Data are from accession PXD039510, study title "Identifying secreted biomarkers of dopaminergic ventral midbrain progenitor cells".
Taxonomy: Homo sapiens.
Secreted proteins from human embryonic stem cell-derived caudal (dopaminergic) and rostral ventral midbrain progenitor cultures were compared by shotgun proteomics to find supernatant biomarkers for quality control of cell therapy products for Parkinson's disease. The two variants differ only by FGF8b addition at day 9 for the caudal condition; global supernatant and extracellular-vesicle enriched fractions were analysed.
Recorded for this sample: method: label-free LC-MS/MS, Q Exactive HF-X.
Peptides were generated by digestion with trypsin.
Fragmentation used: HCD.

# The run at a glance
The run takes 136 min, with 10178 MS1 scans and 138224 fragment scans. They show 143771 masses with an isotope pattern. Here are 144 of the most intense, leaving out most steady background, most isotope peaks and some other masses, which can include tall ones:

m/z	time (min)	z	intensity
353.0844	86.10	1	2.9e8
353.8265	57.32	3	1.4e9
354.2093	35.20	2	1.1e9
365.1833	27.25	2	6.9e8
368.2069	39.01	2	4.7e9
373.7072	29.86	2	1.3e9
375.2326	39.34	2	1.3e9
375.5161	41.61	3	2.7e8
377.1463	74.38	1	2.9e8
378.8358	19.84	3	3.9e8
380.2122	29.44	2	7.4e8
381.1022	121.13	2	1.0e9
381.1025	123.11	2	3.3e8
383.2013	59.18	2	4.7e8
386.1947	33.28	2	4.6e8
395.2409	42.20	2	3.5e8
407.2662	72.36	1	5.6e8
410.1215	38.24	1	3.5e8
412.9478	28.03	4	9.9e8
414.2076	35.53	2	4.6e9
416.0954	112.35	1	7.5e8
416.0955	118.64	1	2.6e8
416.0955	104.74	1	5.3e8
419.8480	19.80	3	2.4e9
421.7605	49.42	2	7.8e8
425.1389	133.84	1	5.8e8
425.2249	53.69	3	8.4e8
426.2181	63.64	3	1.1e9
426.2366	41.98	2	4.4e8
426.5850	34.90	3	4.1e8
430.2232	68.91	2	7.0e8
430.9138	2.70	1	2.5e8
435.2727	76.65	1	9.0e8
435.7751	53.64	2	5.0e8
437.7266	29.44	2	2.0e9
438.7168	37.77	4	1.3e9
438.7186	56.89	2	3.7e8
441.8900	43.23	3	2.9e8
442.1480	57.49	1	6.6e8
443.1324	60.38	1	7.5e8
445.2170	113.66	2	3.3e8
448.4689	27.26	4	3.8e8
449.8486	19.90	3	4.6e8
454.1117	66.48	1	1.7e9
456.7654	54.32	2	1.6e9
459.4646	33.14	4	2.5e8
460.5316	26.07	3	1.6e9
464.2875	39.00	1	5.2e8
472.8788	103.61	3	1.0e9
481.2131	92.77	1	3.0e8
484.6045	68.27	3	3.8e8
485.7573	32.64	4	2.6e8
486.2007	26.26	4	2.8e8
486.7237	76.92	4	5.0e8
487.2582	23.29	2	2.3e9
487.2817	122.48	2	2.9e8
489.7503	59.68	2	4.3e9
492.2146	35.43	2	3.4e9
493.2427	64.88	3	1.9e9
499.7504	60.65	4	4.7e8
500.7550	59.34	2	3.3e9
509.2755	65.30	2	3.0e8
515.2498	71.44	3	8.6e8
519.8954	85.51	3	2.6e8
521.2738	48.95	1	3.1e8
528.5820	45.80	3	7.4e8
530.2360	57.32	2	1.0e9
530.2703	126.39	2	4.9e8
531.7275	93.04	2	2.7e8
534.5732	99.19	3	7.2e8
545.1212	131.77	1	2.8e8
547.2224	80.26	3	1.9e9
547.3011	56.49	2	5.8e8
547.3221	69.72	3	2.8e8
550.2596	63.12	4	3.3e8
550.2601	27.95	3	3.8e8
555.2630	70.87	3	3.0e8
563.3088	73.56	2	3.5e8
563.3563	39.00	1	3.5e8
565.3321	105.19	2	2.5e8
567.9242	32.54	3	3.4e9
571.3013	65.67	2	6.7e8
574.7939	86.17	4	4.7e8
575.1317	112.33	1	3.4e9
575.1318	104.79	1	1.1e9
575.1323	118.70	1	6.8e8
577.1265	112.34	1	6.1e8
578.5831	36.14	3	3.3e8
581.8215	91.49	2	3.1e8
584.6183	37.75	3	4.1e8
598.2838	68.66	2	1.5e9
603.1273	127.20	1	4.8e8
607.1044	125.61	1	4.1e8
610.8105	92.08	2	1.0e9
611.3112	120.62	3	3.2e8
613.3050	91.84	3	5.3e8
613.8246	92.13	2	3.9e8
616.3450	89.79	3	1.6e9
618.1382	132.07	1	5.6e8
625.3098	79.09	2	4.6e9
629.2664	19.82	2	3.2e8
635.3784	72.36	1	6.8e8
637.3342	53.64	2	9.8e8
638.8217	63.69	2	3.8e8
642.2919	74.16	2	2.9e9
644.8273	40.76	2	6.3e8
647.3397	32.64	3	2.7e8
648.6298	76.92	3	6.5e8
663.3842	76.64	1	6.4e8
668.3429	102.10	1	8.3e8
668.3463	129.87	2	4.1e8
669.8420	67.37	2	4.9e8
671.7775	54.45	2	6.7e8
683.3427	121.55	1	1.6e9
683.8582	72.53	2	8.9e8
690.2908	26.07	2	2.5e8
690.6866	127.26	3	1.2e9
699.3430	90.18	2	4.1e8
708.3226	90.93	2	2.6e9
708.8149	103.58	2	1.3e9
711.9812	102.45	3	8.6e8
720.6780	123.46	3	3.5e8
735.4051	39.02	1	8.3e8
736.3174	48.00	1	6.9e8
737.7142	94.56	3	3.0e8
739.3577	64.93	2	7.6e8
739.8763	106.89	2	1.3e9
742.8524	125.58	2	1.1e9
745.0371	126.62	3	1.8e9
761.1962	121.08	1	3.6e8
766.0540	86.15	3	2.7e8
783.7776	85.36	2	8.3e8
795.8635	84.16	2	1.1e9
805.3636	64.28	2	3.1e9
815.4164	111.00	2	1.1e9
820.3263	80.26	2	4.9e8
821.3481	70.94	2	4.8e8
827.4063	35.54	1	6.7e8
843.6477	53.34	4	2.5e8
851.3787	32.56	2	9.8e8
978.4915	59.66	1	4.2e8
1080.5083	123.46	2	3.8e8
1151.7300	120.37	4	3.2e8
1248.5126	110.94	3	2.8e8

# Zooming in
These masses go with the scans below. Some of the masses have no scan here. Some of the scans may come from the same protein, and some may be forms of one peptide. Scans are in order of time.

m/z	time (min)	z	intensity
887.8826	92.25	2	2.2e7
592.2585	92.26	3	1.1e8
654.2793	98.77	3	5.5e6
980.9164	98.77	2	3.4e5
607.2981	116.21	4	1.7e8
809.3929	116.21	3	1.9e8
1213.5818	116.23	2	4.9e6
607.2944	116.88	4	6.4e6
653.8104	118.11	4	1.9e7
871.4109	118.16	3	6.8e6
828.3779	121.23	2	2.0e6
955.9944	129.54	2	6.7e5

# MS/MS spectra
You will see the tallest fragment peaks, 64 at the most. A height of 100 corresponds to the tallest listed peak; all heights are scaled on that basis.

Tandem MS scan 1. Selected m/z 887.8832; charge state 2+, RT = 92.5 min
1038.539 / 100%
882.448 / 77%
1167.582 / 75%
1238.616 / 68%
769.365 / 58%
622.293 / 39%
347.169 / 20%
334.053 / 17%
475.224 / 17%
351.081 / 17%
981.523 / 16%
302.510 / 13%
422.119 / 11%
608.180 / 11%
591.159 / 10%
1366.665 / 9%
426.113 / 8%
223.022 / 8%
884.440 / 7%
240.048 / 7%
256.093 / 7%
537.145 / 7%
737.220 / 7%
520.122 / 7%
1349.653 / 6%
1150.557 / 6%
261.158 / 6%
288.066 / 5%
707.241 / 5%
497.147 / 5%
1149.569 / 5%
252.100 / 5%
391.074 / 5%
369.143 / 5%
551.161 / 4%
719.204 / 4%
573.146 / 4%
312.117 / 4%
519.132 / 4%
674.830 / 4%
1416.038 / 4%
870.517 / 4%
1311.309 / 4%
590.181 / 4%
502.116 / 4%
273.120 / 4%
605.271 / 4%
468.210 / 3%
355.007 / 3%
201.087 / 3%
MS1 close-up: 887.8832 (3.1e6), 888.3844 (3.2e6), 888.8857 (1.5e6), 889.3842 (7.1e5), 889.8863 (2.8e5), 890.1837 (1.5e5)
Match: GEC(cys)QAEGVLFFQGDR (good, 85%)
Source protein: Hemopexin (HPX, P02790)
Annotated peaks:
201.087,int. AE
261.158,int. LF
273.120,y2-17
347.169,y3
351.081,int. C(cys)Q
391.074,b3-18
422.119,int. C(cys)QA
475.224,y4
519.132,b4-18
520.122,b4-17
537.145,b4
551.161,int. EC(cys)QA
591.159,b5-17
605.271,y5-17
608.180,b5
622.293,y5
674.830,y12-18^2+
719.204,b6-18
737.220,b6
769.365,y6
882.448,y7
981.523,y8
1038.539,y9
1149.569,y10-18
1150.557,y10-17
1167.582,y10
1238.616,y11
1349.653,y12-17
1366.665,y12

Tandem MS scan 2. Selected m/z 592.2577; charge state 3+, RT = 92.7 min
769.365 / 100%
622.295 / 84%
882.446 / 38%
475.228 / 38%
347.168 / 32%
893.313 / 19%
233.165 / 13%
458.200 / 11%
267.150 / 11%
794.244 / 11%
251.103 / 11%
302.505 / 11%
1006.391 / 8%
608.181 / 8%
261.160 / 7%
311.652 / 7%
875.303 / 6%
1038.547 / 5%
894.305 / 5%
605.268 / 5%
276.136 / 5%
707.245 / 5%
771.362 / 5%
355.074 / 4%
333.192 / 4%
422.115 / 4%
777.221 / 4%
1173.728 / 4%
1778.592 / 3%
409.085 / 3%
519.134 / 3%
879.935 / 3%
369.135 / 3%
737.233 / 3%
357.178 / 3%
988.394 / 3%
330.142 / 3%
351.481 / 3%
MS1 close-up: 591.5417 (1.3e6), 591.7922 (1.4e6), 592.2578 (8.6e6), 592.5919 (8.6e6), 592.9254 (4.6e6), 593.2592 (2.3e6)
Same neutral mass as scan 1, at another charge and at about the same time. Recurring here: scan 1's b5, y3, y4, y5, y6, y7 and y9.
Match: GEC(cys)QAEGVLFFQGDR (good, 85%)
Source protein: Hemopexin (HPX, P02790)
Annotated peaks:
233.165,int. LF-28
261.160,int. LF
276.136,int. FQ
311.652,y5^2+
330.142,y3-17
347.168,y3
357.178,int. AEGV
409.085,b3
422.115,int. C(cys)QA
458.200,y4-17
475.228,y4
519.134,b4-18
605.268,y5-17
608.181,b5
622.295,y5
769.365,y6
777.221,b7-17
794.244,b7
875.303,b8-18
882.446,y7
893.313,b8
988.394,b9-18
1006.391,b9
1038.547,y9

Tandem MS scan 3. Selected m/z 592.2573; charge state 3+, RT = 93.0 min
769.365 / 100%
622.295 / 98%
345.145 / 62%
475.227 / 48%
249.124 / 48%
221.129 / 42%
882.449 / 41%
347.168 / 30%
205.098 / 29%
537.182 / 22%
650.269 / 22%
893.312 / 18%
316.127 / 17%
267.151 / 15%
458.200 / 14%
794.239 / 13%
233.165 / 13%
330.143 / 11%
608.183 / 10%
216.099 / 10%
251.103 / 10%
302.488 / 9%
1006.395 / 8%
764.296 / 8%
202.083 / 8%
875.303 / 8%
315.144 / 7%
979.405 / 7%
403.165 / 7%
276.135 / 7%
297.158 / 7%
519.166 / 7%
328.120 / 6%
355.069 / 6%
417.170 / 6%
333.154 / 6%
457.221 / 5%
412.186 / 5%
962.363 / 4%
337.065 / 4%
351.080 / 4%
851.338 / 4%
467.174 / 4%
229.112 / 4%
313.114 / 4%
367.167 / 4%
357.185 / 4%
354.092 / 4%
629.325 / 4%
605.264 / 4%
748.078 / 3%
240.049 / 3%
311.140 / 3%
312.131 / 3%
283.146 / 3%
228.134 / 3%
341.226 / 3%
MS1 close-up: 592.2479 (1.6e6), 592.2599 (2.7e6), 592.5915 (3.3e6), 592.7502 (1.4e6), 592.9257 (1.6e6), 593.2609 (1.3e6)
The same precursor as scan 2 and at about the same time. Shared peaks include that scan's b7, b8, b9, y3, y4, y5, y6 and y7.
Match: GEC(cys)QAEGVLFFQGDR (fair, 80%)
Source protein: Hemopexin (HPX, P02790), if the peptide is right
Annotated peaks:
229.112,y4-18^2+
276.135,int. FQ
330.143,y3-17
333.154,int. FQG
347.168,y3
351.080,int. C(cys)Q
457.221,y4-18
458.200,y4-17
475.227,y4
605.264,y5-17
608.183,b5
622.295,y5
769.365,y6
794.239,b7
875.303,b8-18
882.449,y7
893.312,b8
1006.395,b9

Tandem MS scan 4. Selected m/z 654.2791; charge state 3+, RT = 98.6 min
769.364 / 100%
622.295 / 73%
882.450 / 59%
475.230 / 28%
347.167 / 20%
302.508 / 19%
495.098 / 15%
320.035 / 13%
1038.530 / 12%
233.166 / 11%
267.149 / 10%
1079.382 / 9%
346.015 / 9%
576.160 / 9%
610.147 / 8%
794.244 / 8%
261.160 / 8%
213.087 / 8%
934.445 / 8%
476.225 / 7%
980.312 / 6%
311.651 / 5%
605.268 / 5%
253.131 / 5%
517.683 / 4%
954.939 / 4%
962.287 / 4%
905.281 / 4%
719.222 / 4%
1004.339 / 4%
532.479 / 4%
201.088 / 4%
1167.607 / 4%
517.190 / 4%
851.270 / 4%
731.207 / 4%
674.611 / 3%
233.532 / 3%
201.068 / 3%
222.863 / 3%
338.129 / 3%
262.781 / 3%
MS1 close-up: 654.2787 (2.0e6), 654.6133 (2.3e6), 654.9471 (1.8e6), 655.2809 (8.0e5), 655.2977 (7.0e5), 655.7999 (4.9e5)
Compared with scan 1, the neutral mass is about 186.06 Da heavier. Recurring here: scan 1's y3, y4, y5, y6, y7 and y9. Moved by the same mass: that scan's b5 to 794.244.
Match: GEC(gsh)QAEGVLFFQGDR (good, 85%)
Source protein: Hemopexin (HPX, P02790)
Annotated peaks:
201.088,int. AE
233.166,int. LF-28
261.160,int. LF
311.651,y5^2+
347.167,y3
475.230,y4
605.268,y5-17
622.295,y5
769.364,y6
794.244,b5
882.450,y7
905.281,b6-18
962.287,b7-18
980.312,b7
1038.530,y9
1079.382,b8

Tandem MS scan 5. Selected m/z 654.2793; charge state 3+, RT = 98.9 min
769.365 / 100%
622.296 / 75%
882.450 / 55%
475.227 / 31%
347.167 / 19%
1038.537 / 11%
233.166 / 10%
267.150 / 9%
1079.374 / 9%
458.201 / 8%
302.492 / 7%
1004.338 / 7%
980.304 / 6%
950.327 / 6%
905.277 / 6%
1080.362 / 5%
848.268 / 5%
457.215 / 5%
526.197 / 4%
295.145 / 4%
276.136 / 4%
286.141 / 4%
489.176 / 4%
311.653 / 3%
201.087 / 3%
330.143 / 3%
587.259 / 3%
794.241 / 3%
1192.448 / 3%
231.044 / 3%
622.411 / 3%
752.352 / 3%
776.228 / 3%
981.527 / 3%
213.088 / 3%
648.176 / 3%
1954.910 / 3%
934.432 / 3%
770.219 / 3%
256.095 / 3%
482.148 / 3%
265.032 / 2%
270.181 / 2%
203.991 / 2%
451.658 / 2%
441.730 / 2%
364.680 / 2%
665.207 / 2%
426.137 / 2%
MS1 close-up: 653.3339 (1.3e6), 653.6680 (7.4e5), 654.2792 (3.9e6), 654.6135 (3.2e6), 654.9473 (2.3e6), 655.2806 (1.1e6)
Same precursor as scan 4 and at about the same time. Recurring here: that scan's b8, y3, y4, y5, y5^2+, y6, y7 and y9.
Match: GEC(gsh)QAEGVLFFQGDR (fair, 80%)
Source protein: Hemopexin (HPX, P02790), if the peptide is right
Annotated peaks:
201.087,int. AE
267.150,int. FF-28
270.181,int. GVL
276.136,int. FQ
286.141,int. EGV
295.145,int. FF
311.653,y5^2+
330.143,y3-17
347.167,y3
441.730,y7^2+
457.215,y4-18
458.201,y4-17
475.227,y4
622.296,y5
769.365,y6
776.228,b5-18
794.241,b5
882.450,y7
905.277,b6-18
980.304,b7
981.527,y8
1038.537,y9
1079.374,b8
1192.448,b9

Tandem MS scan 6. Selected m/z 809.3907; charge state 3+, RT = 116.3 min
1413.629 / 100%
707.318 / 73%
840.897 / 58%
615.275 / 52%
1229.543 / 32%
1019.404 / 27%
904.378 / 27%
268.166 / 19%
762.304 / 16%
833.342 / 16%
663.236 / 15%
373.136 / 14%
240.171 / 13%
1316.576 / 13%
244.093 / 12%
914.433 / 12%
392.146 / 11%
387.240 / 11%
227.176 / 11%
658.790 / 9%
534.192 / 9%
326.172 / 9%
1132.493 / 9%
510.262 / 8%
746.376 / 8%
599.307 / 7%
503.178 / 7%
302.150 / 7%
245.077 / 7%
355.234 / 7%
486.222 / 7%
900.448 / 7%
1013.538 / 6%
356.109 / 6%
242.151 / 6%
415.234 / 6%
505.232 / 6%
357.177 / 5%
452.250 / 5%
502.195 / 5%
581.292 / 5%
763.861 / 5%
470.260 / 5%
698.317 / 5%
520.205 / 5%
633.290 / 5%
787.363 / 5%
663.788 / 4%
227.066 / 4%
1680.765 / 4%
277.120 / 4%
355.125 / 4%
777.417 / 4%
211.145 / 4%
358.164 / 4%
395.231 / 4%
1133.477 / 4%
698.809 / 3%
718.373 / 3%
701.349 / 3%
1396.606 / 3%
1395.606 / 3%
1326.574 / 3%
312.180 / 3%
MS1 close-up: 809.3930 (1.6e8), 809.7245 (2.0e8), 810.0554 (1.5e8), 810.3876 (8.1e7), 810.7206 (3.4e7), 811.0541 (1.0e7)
Match: LLQDEFPGIPSPLDAAVEC(cys)HR (good, 90%)
Source protein: Hemopexin (HPX, P02790)
Annotated peaks:
211.145,int. IP
227.066,int. DE-18
227.176,b2
242.151,int. LQ
244.093,int. QD
245.077,int. DE
268.166,int. PGI
277.120,int. EF
302.150,int. FPG
312.180,y2
326.172,int. PLD
355.125,int. QDE-18
355.234,b3
357.177,int. LQD
373.136,int. QDE
392.146,int. DEF
395.231,int. IPSP
415.234,int. FPGI
452.250,b4-18
470.260,b4
486.222,int. LQDE
520.205,int. QDEF
534.192,y3
581.292,b5-18
599.307,b5
615.275,y10^2+
658.790,y11^2+
663.236,y4
698.317,y12-18^2+
698.809,y12-17^2+
707.318,y12^2+
746.376,b6
762.304,y5
763.861,y13^2+
833.342,y6
840.897,y15^2+
900.448,b8
904.378,y7
914.433,y16^2+
1013.538,b9
1019.404,y8
1132.493,y9
1229.543,y10
1316.576,y11
1395.606,y12-18
1396.606,y12-17
1413.629,y12

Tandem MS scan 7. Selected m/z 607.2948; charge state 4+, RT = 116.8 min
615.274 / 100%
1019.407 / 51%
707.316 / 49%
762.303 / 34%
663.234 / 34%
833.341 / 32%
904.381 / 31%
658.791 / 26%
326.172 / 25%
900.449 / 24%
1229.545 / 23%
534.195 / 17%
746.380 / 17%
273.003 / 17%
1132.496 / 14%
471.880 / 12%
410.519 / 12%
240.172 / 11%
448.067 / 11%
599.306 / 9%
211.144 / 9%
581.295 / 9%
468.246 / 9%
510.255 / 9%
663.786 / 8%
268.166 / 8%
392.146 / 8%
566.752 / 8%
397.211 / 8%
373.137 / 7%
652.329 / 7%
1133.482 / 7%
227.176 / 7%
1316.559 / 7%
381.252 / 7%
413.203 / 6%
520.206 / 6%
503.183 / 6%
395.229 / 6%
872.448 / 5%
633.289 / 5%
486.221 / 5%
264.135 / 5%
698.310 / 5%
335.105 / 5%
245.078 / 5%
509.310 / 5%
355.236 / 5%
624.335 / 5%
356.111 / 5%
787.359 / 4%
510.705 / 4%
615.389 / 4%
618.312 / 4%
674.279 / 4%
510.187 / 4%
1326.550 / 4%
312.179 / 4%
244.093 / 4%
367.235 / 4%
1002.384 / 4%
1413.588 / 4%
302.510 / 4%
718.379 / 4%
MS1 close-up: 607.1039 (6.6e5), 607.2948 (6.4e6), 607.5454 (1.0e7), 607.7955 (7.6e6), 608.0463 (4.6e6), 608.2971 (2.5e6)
The same neutral mass as scan 6, in a different charge state and at about the same time. The peaks in common include that scan's y6, y7, y8, y9, y10, y10^2+, y11^2+ and y12^2+.
Match: LLQDEFPGIPSPLDAAVEC(cys)HR (good, 90%)
Source protein: Hemopexin (HPX, P02790)
Annotated peaks:
211.144,int. IP
227.176,b2
244.093,int. QD
245.078,int. DE
268.166,int. PGI
312.179,y2
326.172,int. PLD
355.236,b3
373.137,int. QDE
392.146,int. DEF
395.229,int. IPSP
397.211,int. PLDA
410.519,y10^3+
413.203,int. SPLD
468.246,int. PLDAA
471.880,y12^3+
486.221,int. LQDE
510.255,int. PSPLD
520.206,int. QDEF
534.195,y3
566.752,y9^2+
581.295,b5-18
599.306,b5
615.274,y10^2+
658.791,y11^2+
663.234,y4
698.310,y12-18^2+
707.316,y12^2+
718.379,a6
746.380,b6
762.303,y5
833.341,y6
900.449,b8
904.381,y7
1002.384,y8-17
1019.407,y8
1132.496,y9
1229.545,y10

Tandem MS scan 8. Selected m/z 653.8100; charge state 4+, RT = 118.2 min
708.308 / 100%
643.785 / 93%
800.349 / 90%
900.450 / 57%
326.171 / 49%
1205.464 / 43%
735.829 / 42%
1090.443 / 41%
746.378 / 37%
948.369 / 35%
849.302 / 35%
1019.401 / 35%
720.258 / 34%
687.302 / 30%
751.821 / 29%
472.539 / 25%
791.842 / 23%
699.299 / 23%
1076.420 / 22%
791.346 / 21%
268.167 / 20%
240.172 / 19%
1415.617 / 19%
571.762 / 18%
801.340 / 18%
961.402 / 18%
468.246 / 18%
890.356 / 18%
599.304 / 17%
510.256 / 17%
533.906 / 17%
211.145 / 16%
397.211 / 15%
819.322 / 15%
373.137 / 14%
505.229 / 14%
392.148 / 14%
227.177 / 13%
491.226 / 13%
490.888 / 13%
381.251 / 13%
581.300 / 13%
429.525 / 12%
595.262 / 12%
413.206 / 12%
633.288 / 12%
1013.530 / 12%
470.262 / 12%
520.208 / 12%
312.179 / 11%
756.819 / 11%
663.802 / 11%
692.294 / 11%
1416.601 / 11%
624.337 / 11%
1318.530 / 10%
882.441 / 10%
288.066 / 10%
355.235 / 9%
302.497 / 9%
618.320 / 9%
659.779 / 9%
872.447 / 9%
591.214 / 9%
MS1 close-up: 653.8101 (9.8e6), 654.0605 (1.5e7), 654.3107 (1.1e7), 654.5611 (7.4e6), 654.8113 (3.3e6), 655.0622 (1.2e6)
Compared with scan 6, the neutral mass is about 186.06 Da heavier. The peaks in common include that scan's b2, b3, b4, b5, b6, b8, b9 and y2. Moved by the same mass: that scan's y3 to 720.258, y4 to 849.302, y5 to 948.369, y6 to 1019.401, y7 to 1090.443.
Match: LLQDEFPGIPSPLDAAVEC(gsh)HR (good, 90%)
Source protein: Hemopexin (HPX, P02790)
Annotated peaks:
211.145,int. IP
227.177,b2
268.167,int. PGI
312.179,y2
326.171,int. PLD
355.235,b3
373.137,int. QDE
392.148,int. DEF
397.211,int. PLDA
413.206,int. SPLD
468.246,int. PLDAA
470.262,b4
472.539,y10^3+
510.256,int. PSPLD
520.208,int. QDEF
533.906,y12^3+
581.300,b5-18
599.304,b5
659.779,y9^2+
699.299,y10-18^2+
708.308,y10^2+
720.258,y3
746.378,b6
751.821,y11^2+
791.346,y12-18^2+
791.842,y12-17^2+
800.349,y12^2+
849.302,y4
882.441,b8-18
900.450,b8
948.369,y5
1013.530,b9
1019.401,y6
1090.443,y7
1205.464,y8
1415.617,y10

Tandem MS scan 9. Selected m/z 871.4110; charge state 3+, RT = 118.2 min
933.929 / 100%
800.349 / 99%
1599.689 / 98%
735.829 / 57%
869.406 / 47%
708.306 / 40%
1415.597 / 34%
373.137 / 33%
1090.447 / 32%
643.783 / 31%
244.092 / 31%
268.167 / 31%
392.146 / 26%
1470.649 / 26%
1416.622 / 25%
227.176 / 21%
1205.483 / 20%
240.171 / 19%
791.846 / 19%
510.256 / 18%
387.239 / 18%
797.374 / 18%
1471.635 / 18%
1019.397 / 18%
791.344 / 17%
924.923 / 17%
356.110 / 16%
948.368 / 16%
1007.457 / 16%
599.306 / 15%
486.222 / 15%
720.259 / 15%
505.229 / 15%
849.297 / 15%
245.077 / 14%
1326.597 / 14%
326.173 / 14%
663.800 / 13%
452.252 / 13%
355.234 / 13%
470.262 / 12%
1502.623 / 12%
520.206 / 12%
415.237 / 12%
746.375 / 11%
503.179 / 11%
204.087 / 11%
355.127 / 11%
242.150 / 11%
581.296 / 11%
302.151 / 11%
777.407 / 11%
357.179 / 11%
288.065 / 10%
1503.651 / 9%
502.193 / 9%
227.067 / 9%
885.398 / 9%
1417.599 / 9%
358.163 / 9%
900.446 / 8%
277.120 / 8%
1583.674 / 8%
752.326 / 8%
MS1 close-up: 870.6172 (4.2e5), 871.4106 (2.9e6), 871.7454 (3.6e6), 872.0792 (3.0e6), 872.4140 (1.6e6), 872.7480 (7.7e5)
Same neutral mass as scan 8, at another charge and at about the same time. Recurring here: that scan's y4, y5, y6, y7, y8, y10, y10^2+ and y12^2+.
Match: LLQDEFPGIPSPLDAAVEC(gsh)HR (good, 85%)
Source protein: Hemopexin (HPX, P02790)
Annotated peaks:
227.067,int. DE-18
227.176,b2
242.150,int. LQ
244.092,int. QD
245.077,int. DE
268.167,int. PGI
277.120,int. EF
302.151,int. FPG
326.173,int. PLD
355.127,int. QDE-18
355.234,b3
357.179,int. LQD
373.137,int. QDE
392.146,int. DEF
415.237,int. FPGI
452.252,b4-18
470.262,b4
486.222,int. LQDE
510.256,int. PSPLD
520.206,int. QDEF
581.296,b5-18
599.306,b5
708.306,y10^2+
720.259,y3
746.375,b6
791.344,y12-18^2+
791.846,y12-17^2+
800.349,y12^2+
849.297,y4
885.398,y14^2+
900.446,b8
924.923,y15-18^2+
933.929,y15^2+
948.368,y5
1007.457,y16^2+
1019.397,y6
1090.447,y7
1205.483,y8
1415.597,y10
1502.623,y11
1599.689,y12

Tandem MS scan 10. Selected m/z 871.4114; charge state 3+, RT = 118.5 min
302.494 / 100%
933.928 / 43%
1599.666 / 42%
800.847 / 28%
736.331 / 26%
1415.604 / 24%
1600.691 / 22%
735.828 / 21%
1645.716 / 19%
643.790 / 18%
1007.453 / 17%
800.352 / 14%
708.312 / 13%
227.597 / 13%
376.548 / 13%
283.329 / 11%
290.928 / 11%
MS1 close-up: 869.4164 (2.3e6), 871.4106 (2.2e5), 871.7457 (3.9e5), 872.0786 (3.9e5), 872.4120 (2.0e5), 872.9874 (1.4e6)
Match: LLQDEFPGIPSPLDAAVEC(gsh)HR (speculative, 35%)
Source protein: Hemopexin (HPX, P02790), if the peptide is right
Annotated peaks:
708.312,y10^2+
800.352,y12^2+
933.928,y15^2+
1007.453,y16^2+
1415.604,y10
1599.666,y12

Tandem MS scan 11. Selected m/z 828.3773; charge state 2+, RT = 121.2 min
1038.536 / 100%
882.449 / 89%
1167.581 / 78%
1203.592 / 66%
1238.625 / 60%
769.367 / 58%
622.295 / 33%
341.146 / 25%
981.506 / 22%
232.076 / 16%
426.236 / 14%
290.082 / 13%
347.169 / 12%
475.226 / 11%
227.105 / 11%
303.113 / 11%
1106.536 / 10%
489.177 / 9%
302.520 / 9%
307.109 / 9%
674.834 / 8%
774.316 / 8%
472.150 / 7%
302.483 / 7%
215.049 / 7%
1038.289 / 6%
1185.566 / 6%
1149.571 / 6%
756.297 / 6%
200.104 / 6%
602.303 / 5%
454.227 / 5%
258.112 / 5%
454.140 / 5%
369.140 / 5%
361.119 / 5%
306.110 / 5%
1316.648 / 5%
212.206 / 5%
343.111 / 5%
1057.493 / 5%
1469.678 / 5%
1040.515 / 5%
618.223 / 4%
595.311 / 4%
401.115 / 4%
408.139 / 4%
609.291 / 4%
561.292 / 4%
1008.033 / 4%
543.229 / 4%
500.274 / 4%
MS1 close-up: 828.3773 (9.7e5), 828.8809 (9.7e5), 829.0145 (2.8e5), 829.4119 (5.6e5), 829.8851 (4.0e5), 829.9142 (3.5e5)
Relative to scan 2, this peptide measures about 119.01 Da lighter. Recurring here: scan 2's y3, y4, y5, y6, y7 and y9. Moved by the same mass: scan 2's b3 to 290.082, b5 to 489.177, b8 to 774.316.
Match: GECQAEGVLFFQGDR (firm, 99%)
Source protein: Hemopexin (HPX, P02790)
Annotated peaks:
200.104,int. QA
232.076,int. CQ
290.082,b3
303.113,int. CQA
343.111,int. ECQ-18
347.169,y3
361.119,int. ECQ
401.115,b4-17
472.150,b5-17
475.226,y4
489.177,b5
618.223,b6
622.295,y5
674.834,y12-18^2+
756.297,b8-18
769.367,y6
774.316,b8
882.449,y7
981.506,y8
1038.536,y9
1149.571,y10-18
1167.581,y10
1238.625,y11
1469.678,y13

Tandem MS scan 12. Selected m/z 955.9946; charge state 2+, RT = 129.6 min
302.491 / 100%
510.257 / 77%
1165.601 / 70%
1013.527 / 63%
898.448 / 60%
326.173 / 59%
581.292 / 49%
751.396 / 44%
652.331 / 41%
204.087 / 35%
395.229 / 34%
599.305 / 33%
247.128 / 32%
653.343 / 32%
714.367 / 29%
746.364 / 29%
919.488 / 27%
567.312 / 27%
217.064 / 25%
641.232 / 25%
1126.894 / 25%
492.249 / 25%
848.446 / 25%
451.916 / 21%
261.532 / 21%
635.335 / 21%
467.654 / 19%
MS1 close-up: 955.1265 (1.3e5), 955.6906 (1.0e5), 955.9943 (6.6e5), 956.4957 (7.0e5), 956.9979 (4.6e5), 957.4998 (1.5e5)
Compared with scan 7, this peptide measures about 515.18 Da lighter. Recurring here: that scan's b5 and b6. Moved by the same mass: scan 7's y5 to 247.128 (y2 here), y10 to 714.367 (y7 here).
Match: LLQDEFPGIPSPLDAAVE (good, 90%)
Source protein: Hemopexin (HPX, P02790)
Annotated peaks:
247.128,y2
395.229,int. IPSP
510.257,int. PSPLD
567.312,int. PLDAAV
581.292,b5-18
599.305,b5
714.367,y7
746.364,b6
898.448,y9
1013.527,b9
1165.601,y12

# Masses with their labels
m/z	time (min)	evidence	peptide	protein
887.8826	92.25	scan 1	GEC(cys)QAEGVLFFQGDR	HPX
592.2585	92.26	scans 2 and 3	GEC(cys)QAEGVLFFQGDR	HPX
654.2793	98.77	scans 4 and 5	GEC(gsh)QAEGVLFFQGDR	HPX
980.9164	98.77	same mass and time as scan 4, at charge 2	GEC(gsh)QAEGVLFFQGDR	HPX
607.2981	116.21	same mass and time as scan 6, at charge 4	LLQDEFPGIPSPLDAAVEC(cys)HR	HPX
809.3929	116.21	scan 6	LLQDEFPGIPSPLDAAVEC(cys)HR	HPX
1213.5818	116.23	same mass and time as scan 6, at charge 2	LLQDEFPGIPSPLDAAVEC(cys)HR	HPX
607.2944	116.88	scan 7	LLQDEFPGIPSPLDAAVEC(cys)HR	HPX
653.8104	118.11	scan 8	LLQDEFPGIPSPLDAAVEC(gsh)HR	HPX
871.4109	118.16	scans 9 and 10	LLQDEFPGIPSPLDAAVEC(gsh)HR	HPX
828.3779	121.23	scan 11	GECQAEGVLFFQGDR	HPX
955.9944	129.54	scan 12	LLQDEFPGIPSPLDAAVE	HPX

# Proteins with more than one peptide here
- Scans 1, 2, 4, 6, 7, 8, 9, 11 and 12: 3 peptides of Hemopexin (HPX, P02790). These scans cover residues 131-166 of its 462 residues. Scans 3, 5 and 10 may belong here too.